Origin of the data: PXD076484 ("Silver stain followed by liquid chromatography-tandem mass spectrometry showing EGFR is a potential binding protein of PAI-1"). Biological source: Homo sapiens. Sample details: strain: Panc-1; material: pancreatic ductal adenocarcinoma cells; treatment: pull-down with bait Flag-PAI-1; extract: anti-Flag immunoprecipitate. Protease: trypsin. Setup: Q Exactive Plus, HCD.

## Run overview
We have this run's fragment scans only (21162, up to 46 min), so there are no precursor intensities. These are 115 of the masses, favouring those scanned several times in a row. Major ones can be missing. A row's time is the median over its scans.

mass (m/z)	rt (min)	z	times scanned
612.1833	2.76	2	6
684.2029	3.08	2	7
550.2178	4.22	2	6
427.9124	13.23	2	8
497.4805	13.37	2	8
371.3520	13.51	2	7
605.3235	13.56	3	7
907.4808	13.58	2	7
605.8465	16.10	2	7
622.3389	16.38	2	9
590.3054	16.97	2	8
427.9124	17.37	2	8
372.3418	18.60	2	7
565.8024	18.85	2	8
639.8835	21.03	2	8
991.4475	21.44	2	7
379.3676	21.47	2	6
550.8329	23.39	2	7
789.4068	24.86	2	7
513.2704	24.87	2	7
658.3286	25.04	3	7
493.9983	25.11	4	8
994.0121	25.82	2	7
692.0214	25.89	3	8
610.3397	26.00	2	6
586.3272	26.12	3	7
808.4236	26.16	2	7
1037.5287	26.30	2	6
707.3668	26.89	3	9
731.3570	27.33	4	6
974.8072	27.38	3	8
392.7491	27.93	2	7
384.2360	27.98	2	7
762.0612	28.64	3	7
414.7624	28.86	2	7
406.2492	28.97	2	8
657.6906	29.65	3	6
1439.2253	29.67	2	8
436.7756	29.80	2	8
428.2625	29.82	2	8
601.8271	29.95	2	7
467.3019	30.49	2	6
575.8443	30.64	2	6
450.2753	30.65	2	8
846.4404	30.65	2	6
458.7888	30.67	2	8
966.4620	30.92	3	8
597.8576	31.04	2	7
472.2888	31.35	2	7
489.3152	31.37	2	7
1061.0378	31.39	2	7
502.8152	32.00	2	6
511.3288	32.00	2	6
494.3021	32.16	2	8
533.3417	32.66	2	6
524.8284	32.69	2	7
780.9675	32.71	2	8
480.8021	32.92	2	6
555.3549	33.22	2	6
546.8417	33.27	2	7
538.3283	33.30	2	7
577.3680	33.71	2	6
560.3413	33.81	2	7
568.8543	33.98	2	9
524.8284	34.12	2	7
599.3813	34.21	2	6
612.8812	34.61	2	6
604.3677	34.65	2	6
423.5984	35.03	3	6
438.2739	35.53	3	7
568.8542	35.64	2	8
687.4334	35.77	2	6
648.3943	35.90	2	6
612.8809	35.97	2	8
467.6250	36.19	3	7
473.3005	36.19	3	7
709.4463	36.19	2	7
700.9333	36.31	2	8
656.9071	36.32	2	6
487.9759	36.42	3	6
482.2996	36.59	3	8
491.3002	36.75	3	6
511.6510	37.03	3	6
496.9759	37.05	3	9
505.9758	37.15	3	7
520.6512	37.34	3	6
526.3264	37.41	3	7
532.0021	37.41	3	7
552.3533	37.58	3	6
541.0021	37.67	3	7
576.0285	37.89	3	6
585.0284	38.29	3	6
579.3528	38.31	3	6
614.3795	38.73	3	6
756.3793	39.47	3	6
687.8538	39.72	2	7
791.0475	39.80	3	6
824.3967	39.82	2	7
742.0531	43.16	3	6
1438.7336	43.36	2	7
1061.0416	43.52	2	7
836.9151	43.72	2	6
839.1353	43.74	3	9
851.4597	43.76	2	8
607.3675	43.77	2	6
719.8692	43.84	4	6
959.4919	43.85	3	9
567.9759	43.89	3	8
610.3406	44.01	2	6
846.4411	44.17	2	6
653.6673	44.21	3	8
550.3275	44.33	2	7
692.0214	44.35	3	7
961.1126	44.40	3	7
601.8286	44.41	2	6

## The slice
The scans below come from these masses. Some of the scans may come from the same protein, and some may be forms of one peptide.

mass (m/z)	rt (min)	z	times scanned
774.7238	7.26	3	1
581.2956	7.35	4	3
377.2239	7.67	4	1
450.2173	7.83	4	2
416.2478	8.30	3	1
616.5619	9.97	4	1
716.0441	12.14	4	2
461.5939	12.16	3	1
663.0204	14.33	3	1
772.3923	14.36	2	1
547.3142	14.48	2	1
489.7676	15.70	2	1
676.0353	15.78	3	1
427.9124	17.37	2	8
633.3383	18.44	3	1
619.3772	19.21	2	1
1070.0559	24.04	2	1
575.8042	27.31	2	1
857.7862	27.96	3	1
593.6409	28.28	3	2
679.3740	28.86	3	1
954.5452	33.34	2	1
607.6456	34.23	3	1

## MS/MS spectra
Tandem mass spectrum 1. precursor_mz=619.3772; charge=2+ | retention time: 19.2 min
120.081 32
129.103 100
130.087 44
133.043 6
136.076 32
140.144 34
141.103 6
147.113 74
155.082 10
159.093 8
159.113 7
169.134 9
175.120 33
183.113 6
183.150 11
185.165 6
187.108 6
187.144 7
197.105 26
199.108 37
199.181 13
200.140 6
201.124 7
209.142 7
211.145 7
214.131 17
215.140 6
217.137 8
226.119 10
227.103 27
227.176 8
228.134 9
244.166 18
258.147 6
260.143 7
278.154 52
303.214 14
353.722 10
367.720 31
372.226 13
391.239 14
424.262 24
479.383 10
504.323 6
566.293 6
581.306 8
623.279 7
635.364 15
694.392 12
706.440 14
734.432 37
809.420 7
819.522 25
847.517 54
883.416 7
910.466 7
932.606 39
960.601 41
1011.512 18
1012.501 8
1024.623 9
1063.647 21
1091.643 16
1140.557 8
What it could be:
#1 GRPGPIGVLLMK (prob. 99%)
Source protein: Tight junction protein 2 (TJP2, Q9UDY2)
Marked peaks:
- 129.103: y1-H2O
- 130.087: y1-NH3
- 147.113: y1
- 197.105: b2-NH3
- 214.131: b2
- 260.143: y2-H2O
- 278.154: y2
- 367.720: b8++
- 391.239: y3
- 424.262: b9++
- 504.323: y4
- 635.364: b7
- 706.440: a8
- 734.432: b8
- 819.522: a9
- 847.517: b9
- 932.606: a10
- 960.601: b10
- 1024.623: y10
- 1063.647: a11
- 1091.643: b11

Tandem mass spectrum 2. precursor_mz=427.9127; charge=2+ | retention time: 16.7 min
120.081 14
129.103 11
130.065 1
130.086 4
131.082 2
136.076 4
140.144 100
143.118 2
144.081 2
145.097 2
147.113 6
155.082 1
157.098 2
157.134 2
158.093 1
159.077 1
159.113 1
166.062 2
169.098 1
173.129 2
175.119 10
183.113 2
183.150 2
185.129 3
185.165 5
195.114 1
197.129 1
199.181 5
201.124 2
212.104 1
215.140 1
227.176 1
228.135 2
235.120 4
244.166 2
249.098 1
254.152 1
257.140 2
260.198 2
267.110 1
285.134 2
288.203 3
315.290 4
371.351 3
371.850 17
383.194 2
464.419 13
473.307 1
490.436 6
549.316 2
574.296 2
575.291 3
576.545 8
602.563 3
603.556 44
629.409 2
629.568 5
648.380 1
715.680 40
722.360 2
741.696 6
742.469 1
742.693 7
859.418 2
What it could be: no reliable match

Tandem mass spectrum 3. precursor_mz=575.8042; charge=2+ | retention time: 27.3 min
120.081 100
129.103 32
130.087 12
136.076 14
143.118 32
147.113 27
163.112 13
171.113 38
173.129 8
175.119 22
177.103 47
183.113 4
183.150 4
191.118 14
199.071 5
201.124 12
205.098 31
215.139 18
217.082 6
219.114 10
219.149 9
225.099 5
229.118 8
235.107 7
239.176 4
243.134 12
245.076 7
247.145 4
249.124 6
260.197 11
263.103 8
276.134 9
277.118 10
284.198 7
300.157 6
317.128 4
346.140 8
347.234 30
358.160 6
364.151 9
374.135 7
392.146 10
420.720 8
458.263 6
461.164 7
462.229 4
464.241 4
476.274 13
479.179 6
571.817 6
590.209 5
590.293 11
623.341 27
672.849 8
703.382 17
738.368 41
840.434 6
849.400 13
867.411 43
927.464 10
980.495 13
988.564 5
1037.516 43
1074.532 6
What it could be:
#1 LGLEDFESLK (prob. 99%)
Source protein: Serine/threonine-protein kinase 38 (STK38, Q15208)
Marked peaks:
- 120.081: immonium F
- 129.103: y1-H2O
- 130.087: y1-NH3
- 143.118: a2
- 147.113: y1
- 171.113: b2
- 173.129: internal SL-CO
- 183.113: internal SL-H2O
- 199.071: internal ES-H2O
- 201.124: internal SL
- 215.139: internal LE-CO
- 217.082: internal ES
- 235.107: internal DF-CO
- 243.134: internal LE
- 245.076: internal ED
- 249.124: internal FE-CO
- 260.197: y2
- 263.103: internal DF
- 277.118: internal FE
- 284.198: b3
- 300.157: internal GLE
- 346.140: internal FES-H2O
- 358.160: internal LED
- 364.151: internal FES
- 374.135: internal EDF-H2O
- 392.146: internal EDF
- 458.263: y4-H2O
- 476.274: y4
- 479.179: internal DFES
- 623.341: y5
- 738.368: y6
- 849.400: y7-H2O
- 867.411: y7
- 980.495: y8
- 1037.516: y9
Probably co-isolated: GFAFVEFSHLQDATR/3 at m/z 575.62, with y1 175.119, b2 205.098, b3 276.134, y4 462.229, y5 590.293, y7 840.434, y8 927.464, y9 1074.532

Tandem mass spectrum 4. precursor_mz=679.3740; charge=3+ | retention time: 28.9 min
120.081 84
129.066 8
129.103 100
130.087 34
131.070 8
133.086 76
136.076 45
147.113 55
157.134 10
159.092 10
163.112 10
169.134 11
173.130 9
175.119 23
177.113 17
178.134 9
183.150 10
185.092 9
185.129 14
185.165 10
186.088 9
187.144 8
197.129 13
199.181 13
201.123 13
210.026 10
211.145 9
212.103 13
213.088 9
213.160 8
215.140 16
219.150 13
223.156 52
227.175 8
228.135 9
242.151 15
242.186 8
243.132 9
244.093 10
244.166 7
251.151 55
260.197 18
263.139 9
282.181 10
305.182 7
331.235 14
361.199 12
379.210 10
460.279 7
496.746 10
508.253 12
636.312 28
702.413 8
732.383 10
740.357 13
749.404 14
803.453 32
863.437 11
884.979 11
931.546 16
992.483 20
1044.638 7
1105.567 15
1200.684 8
What it could be:
#1 HLQEQLNELKTEIEALK (prob. 99%)
Source protein: Merlin (NF2, P35240)
Marked peaks:
- 129.103: y1-H2O
- 130.087: y1-NH3
- 147.113: y1
- 223.156: a2
- 242.186: y2-H2O
- 251.151: b2
- 260.197: y2
- 331.235: y3
- 361.199: b3-H2O
- 379.210: b3
- 460.279: y4
- 496.746: b8++
- 508.253: b4
- 636.312: b5
- 702.413: y6
- 732.383: b12++
- 749.404: b6
- 803.453: y7
- 863.437: b7
- 884.979: y15-NH3++
- 931.546: y8
- 992.483: b8
- 1044.638: y9
- 1105.567: b9

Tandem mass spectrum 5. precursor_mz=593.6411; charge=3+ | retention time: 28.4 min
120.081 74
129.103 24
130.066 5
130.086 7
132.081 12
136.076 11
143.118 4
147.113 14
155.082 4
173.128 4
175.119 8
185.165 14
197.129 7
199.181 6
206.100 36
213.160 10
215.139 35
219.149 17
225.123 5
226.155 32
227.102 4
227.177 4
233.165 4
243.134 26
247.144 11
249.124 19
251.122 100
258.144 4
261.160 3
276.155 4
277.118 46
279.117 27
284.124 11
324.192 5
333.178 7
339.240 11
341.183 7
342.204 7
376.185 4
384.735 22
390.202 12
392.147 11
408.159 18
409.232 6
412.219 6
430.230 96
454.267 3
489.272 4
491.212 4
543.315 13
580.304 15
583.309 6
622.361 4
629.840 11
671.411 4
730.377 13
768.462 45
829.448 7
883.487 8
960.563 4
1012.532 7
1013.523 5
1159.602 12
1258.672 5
What it could be:
#1 MFEIVFEDPKIPGEK (prob. 99%)
Source protein: Bifunctional glutamate/proline--tRNA ligase (EPRS1, P07814)
Marked peaks:
- 120.081: immonium F
- 129.103: y1-H2O
- 130.086: y1-NH3
- 147.113: y1
- 155.082: internal PG
- 185.165: internal IV-CO
- 213.160: internal IV
- 215.139: internal EI-CO
- 219.149: internal VF-CO
- 225.123: internal EI-H2O
- 226.155: internal PK
- 243.134: internal EI
- 247.144: internal VF
- 249.124: internal FE-CO
- 251.122: a2
- 258.144: y2-H2O
- 276.155: y2
- 277.118: internal FE
- 279.117: b2
- 284.124: internal PGE
- 324.192: internal EIV-H2O
- 333.178: y3
- 339.240: internal PKI
- 341.183: internal DPK
- 342.204: internal EIV
- 376.185: internal VFE
- 384.735: y7++
- 390.202: internal FEI
- 392.147: internal FED
- 408.159: b3
- 412.219: y4-H2O
- 430.230: y4
- 454.267: internal DPKI
- 489.272: internal FEIV
- 491.212: internal VFED
- 543.315: y5
- 580.304: y10++
- 622.361: internal PKIPGE
- 629.840: y11++
- 671.411: y6
- 768.462: y7
- 883.487: y8
- 1012.532: y9
- 1159.602: y10
- 1258.672: y11

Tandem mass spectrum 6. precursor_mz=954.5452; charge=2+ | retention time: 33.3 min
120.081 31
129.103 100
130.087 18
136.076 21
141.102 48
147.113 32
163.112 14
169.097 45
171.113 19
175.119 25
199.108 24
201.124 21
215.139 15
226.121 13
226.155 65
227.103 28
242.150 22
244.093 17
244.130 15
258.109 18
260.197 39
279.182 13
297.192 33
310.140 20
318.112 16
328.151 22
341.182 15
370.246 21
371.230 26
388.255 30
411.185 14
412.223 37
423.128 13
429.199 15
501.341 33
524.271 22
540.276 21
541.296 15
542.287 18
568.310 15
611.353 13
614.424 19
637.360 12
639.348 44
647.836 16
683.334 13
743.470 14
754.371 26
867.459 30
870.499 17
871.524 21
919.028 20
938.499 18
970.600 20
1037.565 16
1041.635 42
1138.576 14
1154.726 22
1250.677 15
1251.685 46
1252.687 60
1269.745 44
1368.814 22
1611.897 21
What it could be:
#1 APKDQVDIAVQELLQLK (prob. 99%)
Source protein: Bifunctional glutamate/proline--tRNA ligase (EPRS1, P07814)
Marked peaks:
- 129.103: y1-H2O
- 130.087: y1-NH3
- 141.102: a2
- 147.113: y1
- 169.097: b2
- 171.113: internal AV
- 226.155: internal PK
- 242.150: internal LQ
- 244.093: internal DQ
- 244.130: internal KD
- 258.109: internal QE
- 260.197: y2
- 279.182: b3-H2O
- 297.192: b3
- 341.182: internal PKD
- 370.246: y3-H2O
- 371.230: y3-NH3
- 388.255: y3
- 412.223: b4
- 501.341: y4
- 540.276: b5
- 568.310: internal PKDQV
- 611.353: a6
- 614.424: y5
- 639.348: b6
- 647.836: b12++
- 683.334: internal PKDQVD
- 743.470: y6
- 754.371: b7
- 867.459: b8
- 870.499: y15++
- 871.524: y7
- 919.028: y16++
- 938.499: b9
- 970.600: y8
- 1037.565: b10
- 1041.635: y9
- 1154.726: y10
- 1269.745: y11
- 1368.814: y12
- 1611.897: y14

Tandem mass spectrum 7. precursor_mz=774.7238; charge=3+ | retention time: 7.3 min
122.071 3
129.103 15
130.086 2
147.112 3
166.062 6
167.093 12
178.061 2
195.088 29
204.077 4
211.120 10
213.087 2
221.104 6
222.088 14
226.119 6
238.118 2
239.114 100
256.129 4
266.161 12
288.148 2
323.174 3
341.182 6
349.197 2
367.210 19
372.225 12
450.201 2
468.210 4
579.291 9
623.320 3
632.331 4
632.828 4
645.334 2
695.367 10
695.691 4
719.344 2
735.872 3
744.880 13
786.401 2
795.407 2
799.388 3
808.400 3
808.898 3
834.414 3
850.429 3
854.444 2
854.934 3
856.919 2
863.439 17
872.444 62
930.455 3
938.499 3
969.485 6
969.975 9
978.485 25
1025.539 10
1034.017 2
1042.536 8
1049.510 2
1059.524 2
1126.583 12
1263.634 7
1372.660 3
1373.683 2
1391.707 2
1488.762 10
What it could be:
#1 THKPDPGTPQHTSSRPPEPQK (prob. 99%)
Source protein: Tight junction protein 2 (TJP2, Q9UDY2)
Marked peaks:
- 129.103: y1-H2O
- 130.086: y1-NH3
- 147.112: y1
- 211.120: a2
- 213.087: internal PD
- 221.104: b2-H2O
- 226.119: internal PQ
- 238.118: internal PGT-H2O
- 239.114: b2
- 256.129: internal PGT
- 266.161: internal HK
- 341.182: internal KPD
- 349.197: b3-H2O
- 367.210: b3
- 372.225: y3
- 468.210: internal PDPGT
- 579.291: b5
- 623.320: y11-H2O++
- 632.331: y11++
- 632.828: y11++ isotope
- 695.367: y6
- 735.872: y13-H2O++
- 744.880: y13++
- 786.401: y14-H2O++
- 795.407: y14++
- 834.414: b8
- 863.439: y16-H2O++
- 872.444: y16++
- 938.499: y8
- 969.485: y18-H2O++
- 969.975: y18-NH3++
- 978.485: y18++
- 1025.539: y9
- 1034.017: y19-NH3++
- 1042.536: y19++
- 1059.524: b10
- 1126.583: y10
- 1263.634: y11
- 1373.683: y12-H2O
- 1391.707: y12
- 1488.762: y13

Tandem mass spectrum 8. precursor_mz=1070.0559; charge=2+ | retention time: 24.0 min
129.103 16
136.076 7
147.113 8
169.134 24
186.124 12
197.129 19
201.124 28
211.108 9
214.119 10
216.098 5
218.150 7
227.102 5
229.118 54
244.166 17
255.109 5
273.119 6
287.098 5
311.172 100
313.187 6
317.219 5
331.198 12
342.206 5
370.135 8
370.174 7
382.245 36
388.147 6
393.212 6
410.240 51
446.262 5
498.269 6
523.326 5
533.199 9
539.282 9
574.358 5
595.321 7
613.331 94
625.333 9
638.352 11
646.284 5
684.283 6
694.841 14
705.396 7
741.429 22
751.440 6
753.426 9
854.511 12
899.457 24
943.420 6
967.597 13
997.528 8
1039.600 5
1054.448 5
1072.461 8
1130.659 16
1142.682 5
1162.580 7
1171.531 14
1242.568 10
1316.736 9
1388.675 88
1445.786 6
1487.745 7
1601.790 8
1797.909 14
What it could be:
#1 EVIPVNVPEAQEEMKEVAK (prob. 99%)
Source protein: Bifunctional glutamate/proline--tRNA ligase (EPRS1, P07814)
Marked peaks:
- 129.103: y1-H2O
- 147.113: y1
- 201.124: a2
- 211.108: b2-H2O
- 218.150: y2
- 229.118: b2
- 311.172: internal PVN
- 313.187: internal VNV
- 317.219: y3
- 342.206: b3
- 410.240: internal PVNV
- 446.262: y4
- 574.358: y5
- 684.283: internal PEAQEE
- 694.841: y12++
- 705.396: y6
- 751.440: b7
- 899.457: y16++
- 1162.580: y10
- 1388.675: y12
- 1487.745: y13
- 1601.790: y14
- 1797.909: y16

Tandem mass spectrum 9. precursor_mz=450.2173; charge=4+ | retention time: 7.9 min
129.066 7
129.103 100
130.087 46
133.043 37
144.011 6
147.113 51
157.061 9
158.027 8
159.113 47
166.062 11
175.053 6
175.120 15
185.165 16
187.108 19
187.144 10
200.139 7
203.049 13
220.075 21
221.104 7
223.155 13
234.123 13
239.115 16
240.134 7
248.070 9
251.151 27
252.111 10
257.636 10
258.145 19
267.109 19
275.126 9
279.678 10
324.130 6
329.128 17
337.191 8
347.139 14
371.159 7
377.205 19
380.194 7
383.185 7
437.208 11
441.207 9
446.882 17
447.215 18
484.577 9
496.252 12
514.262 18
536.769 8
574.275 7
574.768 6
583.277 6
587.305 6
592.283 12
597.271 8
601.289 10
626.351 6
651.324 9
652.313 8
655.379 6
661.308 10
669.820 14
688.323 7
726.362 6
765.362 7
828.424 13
What it could be:
#1 C(cam)SVLHEGLHNHHTEK (prob. 99%)
Marked peaks:
- 129.103: y1-H2O
- 130.087: y1-NH3
- 133.043: a1
- 147.113: y1
- 159.113: internal SV-CO
- 187.108: internal SV
- 220.075: a2
- 221.104: internal HT-H2O
- 223.155: internal LH-CO
- 239.115: internal HT
- 248.070: b2
- 251.151: internal LH
- 252.111: internal HN
- 257.636: y4++
- 258.145: y2-H2O
- 267.109: internal HE
- 275.126: internal HH
- 324.130: internal HEG
- 329.128: b3-H2O
- 347.139: b3
- 377.205: y3
- 380.194: internal LHE
- 383.185: y6++
- 446.882: y11+++
- 447.215: y11+++ isotope
- 484.577: y12+++
- 496.252: y4-H2O
- 514.262: y4
- 536.769: y9++
- 574.275: b10++
- 592.283: y10-H2O++
- 601.289: y10++
- 651.324: y5
- 661.308: y11-NH3++
- 669.820: y11++
- 726.362: y12++
- 765.362: y6

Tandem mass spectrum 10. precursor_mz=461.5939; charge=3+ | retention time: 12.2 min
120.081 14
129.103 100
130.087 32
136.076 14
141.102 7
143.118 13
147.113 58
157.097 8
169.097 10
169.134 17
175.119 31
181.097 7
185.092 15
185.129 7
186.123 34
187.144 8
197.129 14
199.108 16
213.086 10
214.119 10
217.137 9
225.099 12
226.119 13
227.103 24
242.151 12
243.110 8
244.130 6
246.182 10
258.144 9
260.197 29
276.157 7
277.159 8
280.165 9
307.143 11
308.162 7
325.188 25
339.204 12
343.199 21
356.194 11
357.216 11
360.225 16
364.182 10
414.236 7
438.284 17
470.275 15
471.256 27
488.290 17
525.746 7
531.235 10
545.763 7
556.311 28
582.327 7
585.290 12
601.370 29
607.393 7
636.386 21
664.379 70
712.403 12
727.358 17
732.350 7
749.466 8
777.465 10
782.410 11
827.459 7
What it could be:
#1 KLSASSPRMLHR (prob. 40%)
Source protein: Zinc finger MYND domain-containing protein 11 (ZMYND11, Q15326), if the peptide is right
Marked peaks:
- 175.119: y1
- 414.236: b8++
- 471.256: b9-NH3++
- 556.311: y4
- 712.403: y5
- 827.459: b8
Probably co-isolated: DKLPQPVQPDPVSHC(cam)K/4 at m/z 461.99, with y1 147.113, b2 244.130, y2 307.143, b3 357.216, y4 531.235, b5 582.327, y6 727.358

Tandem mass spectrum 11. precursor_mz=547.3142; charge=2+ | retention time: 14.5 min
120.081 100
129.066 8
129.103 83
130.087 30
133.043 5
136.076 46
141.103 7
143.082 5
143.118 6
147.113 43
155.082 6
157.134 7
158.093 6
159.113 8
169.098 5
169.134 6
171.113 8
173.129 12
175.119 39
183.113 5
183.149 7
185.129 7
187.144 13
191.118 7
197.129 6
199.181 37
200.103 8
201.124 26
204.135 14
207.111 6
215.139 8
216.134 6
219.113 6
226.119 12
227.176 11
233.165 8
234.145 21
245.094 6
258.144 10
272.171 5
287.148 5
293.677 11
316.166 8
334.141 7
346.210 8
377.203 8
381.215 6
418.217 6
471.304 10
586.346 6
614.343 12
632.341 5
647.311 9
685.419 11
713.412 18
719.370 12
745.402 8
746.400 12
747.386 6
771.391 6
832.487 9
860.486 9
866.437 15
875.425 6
What it could be:
#1 FRNPVVFSK (prob. 99%)
Source protein: EH domain-binding protein 1 (EHBP1, Q8NDI1)
Marked peaks:
- 120.081: immonium F
- 129.103: y1-H2O
- 130.087: y1-NH3
- 147.113: y1
- 216.134: y2-H2O
- 234.145: y2
- 258.144: b4++
- 287.148: b2-NH3
- 381.215: y3
- 418.217: b3
- 586.346: a5
- 614.343: b5
- 685.419: a6
- 713.412: b6
- 832.487: a7
- 860.486: b7

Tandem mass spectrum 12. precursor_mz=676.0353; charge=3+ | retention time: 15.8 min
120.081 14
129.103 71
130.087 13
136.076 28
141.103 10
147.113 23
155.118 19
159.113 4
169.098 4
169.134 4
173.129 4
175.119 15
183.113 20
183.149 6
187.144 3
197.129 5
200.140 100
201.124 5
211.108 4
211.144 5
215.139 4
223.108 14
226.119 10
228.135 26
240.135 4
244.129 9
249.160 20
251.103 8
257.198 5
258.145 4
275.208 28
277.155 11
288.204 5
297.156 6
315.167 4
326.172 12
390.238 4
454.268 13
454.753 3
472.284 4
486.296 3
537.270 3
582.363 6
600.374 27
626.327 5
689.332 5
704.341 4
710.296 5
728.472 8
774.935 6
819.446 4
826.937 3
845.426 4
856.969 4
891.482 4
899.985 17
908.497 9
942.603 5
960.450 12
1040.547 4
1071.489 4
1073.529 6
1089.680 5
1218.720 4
What it could be:
#1 NISYSDKEFTIKPLDKK (prob. 99%)
Source protein: Merlin (NF2, P35240)
Marked peaks:
- 120.081: immonium F
- 129.103: y1-H2O
- 130.087: y1-NH3
- 136.076: immonium Y
- 147.113: y1
- 173.129: internal IS-CO
- 183.113: internal IS-H2O
- 183.149: internal PL-CO
- 187.144: internal TI-CO
- 197.129: internal TI-H2O
- 200.140: a2
- 201.124: internal IS
- 211.108: b2-NH3
- 211.144: internal PL
- 215.139: internal TI
- 223.108: internal SY-CO
- 228.135: b2
- 240.135: internal KE-H2O
- 244.129: internal DK
- 251.103: internal SY
- 257.198: y2-H2O
- 258.145: internal KE
- 275.208: y2
- 297.156: b3-H2O
- 315.167: b3
- 326.172: internal PLD
- 390.238: y3
- 454.268: internal KPLD
- 486.296: y4-NH3
- 582.363: y5-H2O
- 600.374: y5
- 728.472: y6
- 774.935: y13++
- 891.482: y15-NH3++
- 899.985: y15++
- 942.603: y8
- 1089.680: y9
- 1218.720: y10

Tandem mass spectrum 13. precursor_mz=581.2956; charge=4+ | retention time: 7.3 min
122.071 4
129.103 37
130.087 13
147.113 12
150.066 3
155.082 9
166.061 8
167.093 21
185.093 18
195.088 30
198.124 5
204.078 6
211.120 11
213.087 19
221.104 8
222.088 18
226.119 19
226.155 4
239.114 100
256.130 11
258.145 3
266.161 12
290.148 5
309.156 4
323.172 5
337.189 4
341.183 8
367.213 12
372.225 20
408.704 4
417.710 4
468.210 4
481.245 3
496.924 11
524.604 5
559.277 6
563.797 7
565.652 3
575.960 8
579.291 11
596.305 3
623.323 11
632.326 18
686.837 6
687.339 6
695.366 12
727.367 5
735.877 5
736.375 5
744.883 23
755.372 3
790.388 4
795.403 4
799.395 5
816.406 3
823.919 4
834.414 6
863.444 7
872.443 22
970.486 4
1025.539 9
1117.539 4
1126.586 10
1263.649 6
Same neutral mass as scan 7, at another charge and at about the same time. Shared peaks include that scan's y3, y9, y10, y11, y11++, y13++, y14++ and y16++.
What it could be:
#1 THKPDPGTPQHTSSRPPEPQK (prob. 99%)
Source protein: Tight junction protein 2 (TJP2, Q9UDY2)
Marked peaks:
- 129.103: y1-H2O
- 130.087: y1-NH3
- 147.113: y1
- 155.082: internal PG
- 185.093: internal PD-CO
- 211.120: a2
- 213.087: internal PD
- 221.104: b2-H2O
- 226.119: b6+++
- 226.155: internal KP
- 239.114: b2
- 256.130: internal PGT
- 258.145: y2-NH3
- 266.161: internal HK
- 290.148: b5++
- 341.183: internal KPD
- 367.213: b3
- 372.225: y3
- 408.704: b8-H2O++
- 417.710: b8++
- 468.210: internal PDPGT
- 496.924: y13+++
- 563.797: y10++
- 579.291: b5
- 623.323: y11-H2O++
- 632.326: y11++
- 735.877: y13-H2O++
- 736.375: y13-NH3++
- 744.883: y13++
- 795.403: y14++
- 816.406: b8-H2O
- 823.919: y15++
- 834.414: b8
- 863.444: y16-H2O++
- 872.443: y16++
- 1025.539: y9
- 1126.586: y10
- 1263.649: y11

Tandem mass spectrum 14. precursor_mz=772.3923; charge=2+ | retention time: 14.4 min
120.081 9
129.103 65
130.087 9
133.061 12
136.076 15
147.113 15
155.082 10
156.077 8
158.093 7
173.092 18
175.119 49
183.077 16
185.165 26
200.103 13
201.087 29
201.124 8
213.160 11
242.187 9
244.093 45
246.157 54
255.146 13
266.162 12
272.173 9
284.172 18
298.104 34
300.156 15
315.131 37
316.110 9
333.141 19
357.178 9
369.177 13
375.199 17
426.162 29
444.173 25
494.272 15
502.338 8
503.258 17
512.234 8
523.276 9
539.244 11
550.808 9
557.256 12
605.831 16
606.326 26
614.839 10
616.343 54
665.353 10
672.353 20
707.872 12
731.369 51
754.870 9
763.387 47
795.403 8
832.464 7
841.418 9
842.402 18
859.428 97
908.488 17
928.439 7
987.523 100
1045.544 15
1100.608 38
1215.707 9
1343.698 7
What it could be:
#1 EADQLKQDLQEAR (prob. 99%)
Source protein: Merlin (NF2, P35240)
Marked peaks:
- 158.093: y1-NH3
- 173.092: a2
- 175.119: y1
- 183.077: b2-H2O
- 201.087: b2
- 242.187: internal LK
- 244.093: internal DQ
- 246.157: y2
- 298.104: b3-H2O
- 315.131: internal ADQ
- 357.178: internal DQL
- 375.199: y3
- 426.162: b4-H2O
- 444.173: b4
- 503.258: y4
- 539.244: b5-H2O
- 550.808: y9++
- 557.256: b5
- 605.831: y10-H2O++
- 606.326: y10-NH3++
- 614.839: y10++
- 616.343: y5
- 672.353: y11++
- 707.872: y12++
- 731.369: y6
- 763.387: parent-H2O++
- 795.403: b7-H2O
- 841.418: y7-H2O
- 842.402: y7-NH3
- 859.428: y7
- 928.439: b8
- 987.523: y8
- 1100.608: y9
- 1343.698: y11

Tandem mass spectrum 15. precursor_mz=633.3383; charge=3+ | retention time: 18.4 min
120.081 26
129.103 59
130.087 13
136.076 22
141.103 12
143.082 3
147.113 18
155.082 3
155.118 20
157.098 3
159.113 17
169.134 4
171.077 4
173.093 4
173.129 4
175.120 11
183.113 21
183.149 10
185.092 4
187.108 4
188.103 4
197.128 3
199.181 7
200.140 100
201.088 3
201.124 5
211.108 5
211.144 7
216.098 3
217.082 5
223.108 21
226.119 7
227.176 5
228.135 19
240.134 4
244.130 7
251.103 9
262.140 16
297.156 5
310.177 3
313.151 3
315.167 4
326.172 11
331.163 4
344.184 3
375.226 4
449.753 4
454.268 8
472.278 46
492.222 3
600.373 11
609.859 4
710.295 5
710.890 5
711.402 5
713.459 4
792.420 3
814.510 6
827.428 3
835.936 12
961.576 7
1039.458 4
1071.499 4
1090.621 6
Against scan 12, the neutral mass is about 128.09 Da lighter. Recurring here: that scan's b2, b3 and y1. Shifted by that mass: scan 12's y3 to 262.140 (y2 here), y5 to 472.278 (y4 here), y6 to 600.373 (y5 here), y8 to 814.510 (y7 here), y9 to 961.576 (y8 here).
What it could be:
#1 NISYSDKEFTIKPLDK (prob. 99%)
Source protein: Merlin (NF2, P35240)
Marked peaks:
- 120.081: immonium F
- 129.103: y1-H2O
- 130.087: y1-NH3
- 136.076: immonium Y
- 147.113: y1
- 173.129: internal IS-CO
- 183.113: internal IS-H2O
- 183.149: internal PL-CO
- 200.140: a2
- 201.124: internal IS
- 211.108: b2-NH3
- 211.144: internal PL
- 223.108: internal SY-CO
- 228.135: b2
- 244.130: y2-H2O
- 251.103: internal SY
- 262.140: y2
- 297.156: b3-H2O
- 313.151: internal SDK-H2O
- 315.167: b3
- 326.172: internal PLD
- 331.163: internal SDK
- 375.226: y3
- 454.268: y4-H2O
- 472.278: y4
- 600.373: y5
- 609.859: y10++
- 710.890: y12++
- 713.459: y6
- 792.420: y13++
- 814.510: y7
- 827.428: y14-NH3++
- 835.936: y14++
- 961.576: y8
- 1090.621: y9

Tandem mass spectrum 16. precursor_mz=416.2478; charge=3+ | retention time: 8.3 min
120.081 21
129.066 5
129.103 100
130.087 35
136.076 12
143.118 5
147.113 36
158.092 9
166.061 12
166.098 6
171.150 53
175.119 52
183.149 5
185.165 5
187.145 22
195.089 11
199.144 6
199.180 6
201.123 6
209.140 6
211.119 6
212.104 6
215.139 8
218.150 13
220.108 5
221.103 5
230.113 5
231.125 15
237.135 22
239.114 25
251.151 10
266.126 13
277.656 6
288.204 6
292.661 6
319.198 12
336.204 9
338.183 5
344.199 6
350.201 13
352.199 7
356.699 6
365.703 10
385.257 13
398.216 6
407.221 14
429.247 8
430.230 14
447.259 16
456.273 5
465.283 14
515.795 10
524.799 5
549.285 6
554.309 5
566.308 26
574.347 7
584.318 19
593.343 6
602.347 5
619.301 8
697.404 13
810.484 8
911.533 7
What it could be:
#1 VVHTILHQTAK (prob. 99%)
Source protein: Deubiquitinating protein VCPIP1 (VCPIP1, Q96JH7)
Marked peaks:
- 129.103: y1-H2O
- 130.087: y1-NH3
- 147.113: y1
- 171.150: a2
- 199.144: b2
- 201.123: y2-NH3
- 218.150: y2
- 292.661: y5++
- 319.198: y3
- 336.204: b3
- 338.183: internal VHT
- 350.201: y9+++
- 352.199: internal HTI
- 429.247: y4-H2O
- 430.230: y4-NH3
- 447.259: y4
- 456.273: y8++
- 465.283: internal HTIL
- 515.795: y9-H2O++
- 524.799: y9++
- 566.308: y5-H2O
- 584.318: y5
- 697.404: y6
- 810.484: y7
- 911.533: y8

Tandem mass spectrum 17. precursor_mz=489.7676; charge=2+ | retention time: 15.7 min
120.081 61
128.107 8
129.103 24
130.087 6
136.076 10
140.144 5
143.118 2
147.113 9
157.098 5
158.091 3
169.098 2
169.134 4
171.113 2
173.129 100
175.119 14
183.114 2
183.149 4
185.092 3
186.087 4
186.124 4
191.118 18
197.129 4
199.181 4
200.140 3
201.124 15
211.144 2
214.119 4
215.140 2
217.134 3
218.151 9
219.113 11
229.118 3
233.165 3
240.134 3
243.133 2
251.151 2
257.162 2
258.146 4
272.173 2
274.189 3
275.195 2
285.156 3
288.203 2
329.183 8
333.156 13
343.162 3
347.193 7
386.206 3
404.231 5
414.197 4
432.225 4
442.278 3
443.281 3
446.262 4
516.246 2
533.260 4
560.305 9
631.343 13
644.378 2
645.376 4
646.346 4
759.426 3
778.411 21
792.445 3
What it could be:
#1 SIFANVEAK (prob. 99%)
Source protein: WASH complex subunit 4 (WASHC4, Q2M389)
Marked peaks:
- 120.081: immonium F
- 129.103: y1-H2O
- 130.087: y1-NH3
- 147.113: y1
- 158.091: internal AN-CO
- 173.129: a2
- 183.114: b2-H2O
- 186.087: internal AN
- 186.124: internal NV-CO
- 191.118: internal FA-CO
- 200.140: y2-H2O
- 201.124: b2
- 214.119: internal NV
- 218.151: y2
- 219.113: internal FA
- 229.118: internal VE
- 285.156: internal ANV
- 329.183: y3-H2O
- 333.156: internal FAN
- 343.162: internal NVE
- 347.193: y3
- 414.197: internal ANVE
- 432.225: internal FANV
- 446.262: y4
- 516.246: b5-NH3
- 560.305: y5
- 631.343: y6
- 778.411: y7

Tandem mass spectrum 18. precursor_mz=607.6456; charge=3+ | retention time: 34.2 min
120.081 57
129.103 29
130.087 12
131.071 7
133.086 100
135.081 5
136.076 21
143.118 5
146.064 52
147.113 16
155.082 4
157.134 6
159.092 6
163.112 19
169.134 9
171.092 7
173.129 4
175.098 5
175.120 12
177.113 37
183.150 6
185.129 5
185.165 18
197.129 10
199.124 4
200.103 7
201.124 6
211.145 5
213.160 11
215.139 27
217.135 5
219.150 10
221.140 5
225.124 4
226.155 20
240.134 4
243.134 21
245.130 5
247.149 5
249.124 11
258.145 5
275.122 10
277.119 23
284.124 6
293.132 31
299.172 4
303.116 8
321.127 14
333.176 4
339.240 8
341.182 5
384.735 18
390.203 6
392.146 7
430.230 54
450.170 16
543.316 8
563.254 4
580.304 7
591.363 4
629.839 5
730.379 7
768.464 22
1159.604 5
Compared with scan 5, this peptide measures about 42.01 Da heavier. Shared peaks include scan 5's y3, y4, y5, y7, y7++, y10, y10++ and y11++. Shifted by that mass: that scan's b2 to 321.127, b3 to 450.170.
What it could be:
#1 (+26)-M(ox)FEIVFEDPKIPGEK (prob. 80%)
Source protein: Bifunctional glutamate/proline--tRNA ligase (EPRS1, P07814), if the peptide is right
Marked peaks:
- 120.081: immonium F
- 129.103: y1-H2O
- 130.087: y1-NH3
- 146.064: a1
- 147.113: y1
- 258.145: y2-H2O
- 284.124: internal PGE
- 293.132: a2
- 303.116: b2-H2O
- 321.127: b2
- 333.176: y3
- 339.240: internal PKI
- 341.182: internal DPK
- 384.735: y7++
- 390.203: internal FEI
- 392.146: internal FED
- 430.230: y4
- 450.170: b3
- 543.316: y5
- 563.254: b4
- 580.304: y10++
- 629.839: y11++
- 768.464: y7
- 1159.604: y10

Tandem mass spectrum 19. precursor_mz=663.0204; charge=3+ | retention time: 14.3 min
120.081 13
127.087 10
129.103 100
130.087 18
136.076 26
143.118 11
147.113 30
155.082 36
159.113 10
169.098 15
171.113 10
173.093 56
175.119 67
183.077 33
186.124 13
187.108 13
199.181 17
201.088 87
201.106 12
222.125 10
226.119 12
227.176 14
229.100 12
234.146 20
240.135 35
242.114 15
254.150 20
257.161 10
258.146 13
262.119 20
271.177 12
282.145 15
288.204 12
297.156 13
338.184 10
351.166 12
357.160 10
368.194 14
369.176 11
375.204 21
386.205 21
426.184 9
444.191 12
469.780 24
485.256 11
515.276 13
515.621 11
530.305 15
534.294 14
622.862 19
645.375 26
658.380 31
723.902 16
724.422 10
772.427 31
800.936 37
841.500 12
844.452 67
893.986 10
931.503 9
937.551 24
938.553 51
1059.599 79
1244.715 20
What it could be:
#1 EAVSGPMAGKPFRPQSLSK (prob. 99%)
Source protein: Uncharacterized protein FLJ45252 (Q6ZSR9)
Marked peaks:
- 120.081: immonium F
- 127.087: internal GP-CO
- 129.103: y1-H2O
- 130.087: y1-NH3
- 143.118: internal AV-CO
- 147.113: y1
- 155.082: internal GP
- 159.113: internal VS-CO
- 169.098: internal VS-H2O
- 171.113: internal AV
- 173.093: a2
- 183.077: b2-H2O
- 186.124: internal GK
- 187.108: internal VS
- 201.088: b2
- 201.106: internal PM-CO
- 226.119: internal PQ
- 229.100: internal PM
- 234.146: y2
- 240.135: internal AVS-H2O
- 242.114: internal SGP
- 257.161: internal AGK
- 258.146: internal AVS
- 282.145: b3-H2O
- 357.160: internal GPMA
- 369.176: b4-H2O
- 485.256: internal PMAGK
- 530.305: y9++
- 622.862: y11++
- 658.380: y12++
- 723.902: y13++
- 772.427: y14++
- 800.936: y15++
- 844.452: y16++
- 893.986: y17++
- 1059.599: y9
- 1244.715: y11

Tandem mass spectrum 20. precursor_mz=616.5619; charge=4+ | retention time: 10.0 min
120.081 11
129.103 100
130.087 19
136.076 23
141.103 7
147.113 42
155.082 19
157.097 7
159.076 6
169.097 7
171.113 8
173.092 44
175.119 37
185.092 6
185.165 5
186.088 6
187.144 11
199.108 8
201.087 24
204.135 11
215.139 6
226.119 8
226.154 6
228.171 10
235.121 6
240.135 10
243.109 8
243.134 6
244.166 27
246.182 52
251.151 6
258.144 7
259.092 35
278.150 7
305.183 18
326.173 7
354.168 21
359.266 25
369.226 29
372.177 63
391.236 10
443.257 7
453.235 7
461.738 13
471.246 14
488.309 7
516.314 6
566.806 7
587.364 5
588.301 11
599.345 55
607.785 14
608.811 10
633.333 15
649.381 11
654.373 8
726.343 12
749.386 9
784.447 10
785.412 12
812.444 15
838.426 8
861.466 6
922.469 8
What it could be:
#1 AEGGQSAAAHSAHTVKQEDIAVTGK (prob. 60%)
Source protein: Deubiquitinating protein VCPIP1 (VCPIP1, Q96JH7), if the peptide is right
Marked peaks:
- 129.103: y1-H2O
- 130.087: y1-NH3
- 147.113: y1
- 173.092: a2
- 201.087: b2
- 204.135: y2
- 305.183: y3

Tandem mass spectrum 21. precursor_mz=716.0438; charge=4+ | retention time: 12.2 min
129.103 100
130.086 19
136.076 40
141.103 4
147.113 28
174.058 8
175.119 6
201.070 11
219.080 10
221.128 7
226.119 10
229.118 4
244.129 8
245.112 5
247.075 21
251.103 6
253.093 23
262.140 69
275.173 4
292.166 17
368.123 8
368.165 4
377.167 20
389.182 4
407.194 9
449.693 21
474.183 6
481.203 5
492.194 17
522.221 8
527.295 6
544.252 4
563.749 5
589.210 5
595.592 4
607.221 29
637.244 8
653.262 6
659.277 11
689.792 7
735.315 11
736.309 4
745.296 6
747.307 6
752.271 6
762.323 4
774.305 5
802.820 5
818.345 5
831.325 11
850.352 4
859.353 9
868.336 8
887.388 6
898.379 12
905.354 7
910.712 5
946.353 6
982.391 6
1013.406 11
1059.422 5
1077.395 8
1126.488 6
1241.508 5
What it could be: no reliable match

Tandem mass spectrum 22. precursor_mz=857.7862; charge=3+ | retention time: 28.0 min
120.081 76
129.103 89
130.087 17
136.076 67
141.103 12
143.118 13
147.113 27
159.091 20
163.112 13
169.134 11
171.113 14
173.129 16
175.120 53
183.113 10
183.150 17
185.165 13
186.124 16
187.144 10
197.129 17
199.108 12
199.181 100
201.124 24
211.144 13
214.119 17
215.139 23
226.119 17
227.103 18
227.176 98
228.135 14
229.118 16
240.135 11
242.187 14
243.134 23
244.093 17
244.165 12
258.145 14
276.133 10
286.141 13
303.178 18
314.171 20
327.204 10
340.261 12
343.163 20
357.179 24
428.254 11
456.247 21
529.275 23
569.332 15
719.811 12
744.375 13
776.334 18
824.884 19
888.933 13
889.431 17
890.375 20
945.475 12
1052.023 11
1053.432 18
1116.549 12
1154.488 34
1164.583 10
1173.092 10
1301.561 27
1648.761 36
What it could be:
#1 ILLENVLKPLHFTYNSC(cam)PEGAR (prob. 99%)
Source protein: Ubiquitin-protein ligase E3C (UBE3C, Q15386)
Marked peaks:
- 120.081: immonium F
- 136.076: immonium Y
- 175.120: y1
- 183.150: internal PL-CO
- 186.124: internal NV-CO
- 199.108: internal PE-CO
- 199.181: a2
- 211.144: internal PL
- 214.119: internal NV
- 215.139: internal LE-CO
- 227.103: internal PE
- 227.176: b2
- 242.187: internal LK
- 243.134: internal LE
- 244.093: internal EN
- 303.178: y3
- 327.204: internal NVL
- 340.261: b3
- 343.163: internal ENV
- 357.179: internal LEN
- 456.247: internal LENV
- 529.275: y5
- 719.811: y12++
- 776.334: y7
- 824.884: y14++
- 888.933: y15++
- 889.431: y15++ isotope
- 890.375: y8
- 945.475: y16++
- 1052.023: y18++
- 1116.549: y19++
- 1154.488: y10
- 1164.583: y20-NH3++
- 1173.092: y20++
- 1301.561: y11
- 1648.761: y14

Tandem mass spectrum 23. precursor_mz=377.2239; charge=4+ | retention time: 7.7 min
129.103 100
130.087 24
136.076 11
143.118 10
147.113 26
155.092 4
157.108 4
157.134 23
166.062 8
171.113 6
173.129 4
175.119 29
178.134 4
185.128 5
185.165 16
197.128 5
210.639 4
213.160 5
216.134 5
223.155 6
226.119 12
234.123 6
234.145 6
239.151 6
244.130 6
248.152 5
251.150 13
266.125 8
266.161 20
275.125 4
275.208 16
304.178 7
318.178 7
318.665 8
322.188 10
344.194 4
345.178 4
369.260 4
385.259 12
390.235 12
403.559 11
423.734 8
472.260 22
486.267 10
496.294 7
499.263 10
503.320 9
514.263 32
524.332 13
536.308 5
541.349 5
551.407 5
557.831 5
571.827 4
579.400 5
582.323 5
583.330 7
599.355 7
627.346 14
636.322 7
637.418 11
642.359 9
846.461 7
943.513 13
What it could be:
#1 LALHKPPLHHQSK (prob. 99%)
Source protein: Cleavage and polyadenylation specificity factor subunit 1 (CPSF1, Q10570)
Marked peaks:
- 129.103: y1-H2O
- 130.087: y1-NH3
- 147.113: y1
- 157.134: a2
- 185.128: b2
- 216.134: y2-H2O
- 234.145: y2
- 318.665: y5++
- 322.188: internal ALH
- 344.194: y3-H2O
- 345.178: y3-NH3
- 403.559: y10+++
- 423.734: y7++
- 472.260: y8++
- 499.263: y4
- 536.308: y9++
- 636.322: y5
- 846.461: y7
- 943.513: y8
Probably co-isolated: VREELIDKK/3 at m/z 377.22, with y2 275.208, y3 390.235, y4 503.320, b4 514.263, b5 627.346

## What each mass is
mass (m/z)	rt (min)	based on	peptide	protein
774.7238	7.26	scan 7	THKPDPGTPQHTSSRPPEPQK	TJP2
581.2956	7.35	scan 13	THKPDPGTPQHTSSRPPEPQK	TJP2
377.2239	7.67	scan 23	LALHKPPLHHQSK	CPSF1
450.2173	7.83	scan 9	C(cam)SVLHEGLHNHHTEK	-
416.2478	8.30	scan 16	VVHTILHQTAK	VCPIP1
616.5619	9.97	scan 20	AEGGQSAAAHSAHTVKQEDIAVTGK (uncertain)	VCPIP1, if the peptide is right
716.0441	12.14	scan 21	unlabelled	-
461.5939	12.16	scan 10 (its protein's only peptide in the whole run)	KLSASSPRMLHR (only a guess)	ZMYND11, if the peptide is right (rests on one peptide)
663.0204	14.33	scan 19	EAVSGPMAGKPFRPQSLSK	Uncharacterized protein FLJ45252 (Q6ZSR9)
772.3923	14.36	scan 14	EADQLKQDLQEAR	NF2
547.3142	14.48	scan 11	FRNPVVFSK	EHBP1
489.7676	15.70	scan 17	SIFANVEAK	WASHC4
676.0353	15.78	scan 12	NISYSDKEFTIKPLDKK	NF2
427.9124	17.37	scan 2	unlabelled	-
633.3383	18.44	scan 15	NISYSDKEFTIKPLDK	NF2
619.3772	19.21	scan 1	GRPGPIGVLLMK	TJP2
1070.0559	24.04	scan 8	EVIPVNVPEAQEEMKEVAK	EPRS1
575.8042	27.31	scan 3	LGLEDFESLK	STK38
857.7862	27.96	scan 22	ILLENVLKPLHFTYNSC(cam)PEGAR	UBE3C
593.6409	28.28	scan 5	MFEIVFEDPKIPGEK	EPRS1
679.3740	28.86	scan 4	HLQEQLNELKTEIEALK	NF2
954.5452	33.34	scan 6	APKDQVDIAVQELLQLK	EPRS1
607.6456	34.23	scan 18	(+26)-M(ox)FEIVFEDPKIPGEK (uncertain)	EPRS1, if the peptide is right

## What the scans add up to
- Scans 1, 7 and 13: 2 peptides of Tight junction protein 2 (TJP2, Q9UDY2). These scans cover residues 301-312 and 1124-1144 of its 1190 residues.
- Scans 4, 12, 14 and 15: 4 peptides of Merlin (NF2, P35240). These scans cover residues 263-279, 450-462 and 534-550 of its 595 residues.
- Scans 5, 6 and 8: 3 peptides of Bifunctional glutamate/proline--tRNA ligase (EPRS1, P07814). These scans cover residues 514-532, 923-939 and 1251-1265 of its 1512 residues. Scan 18 may belong here too.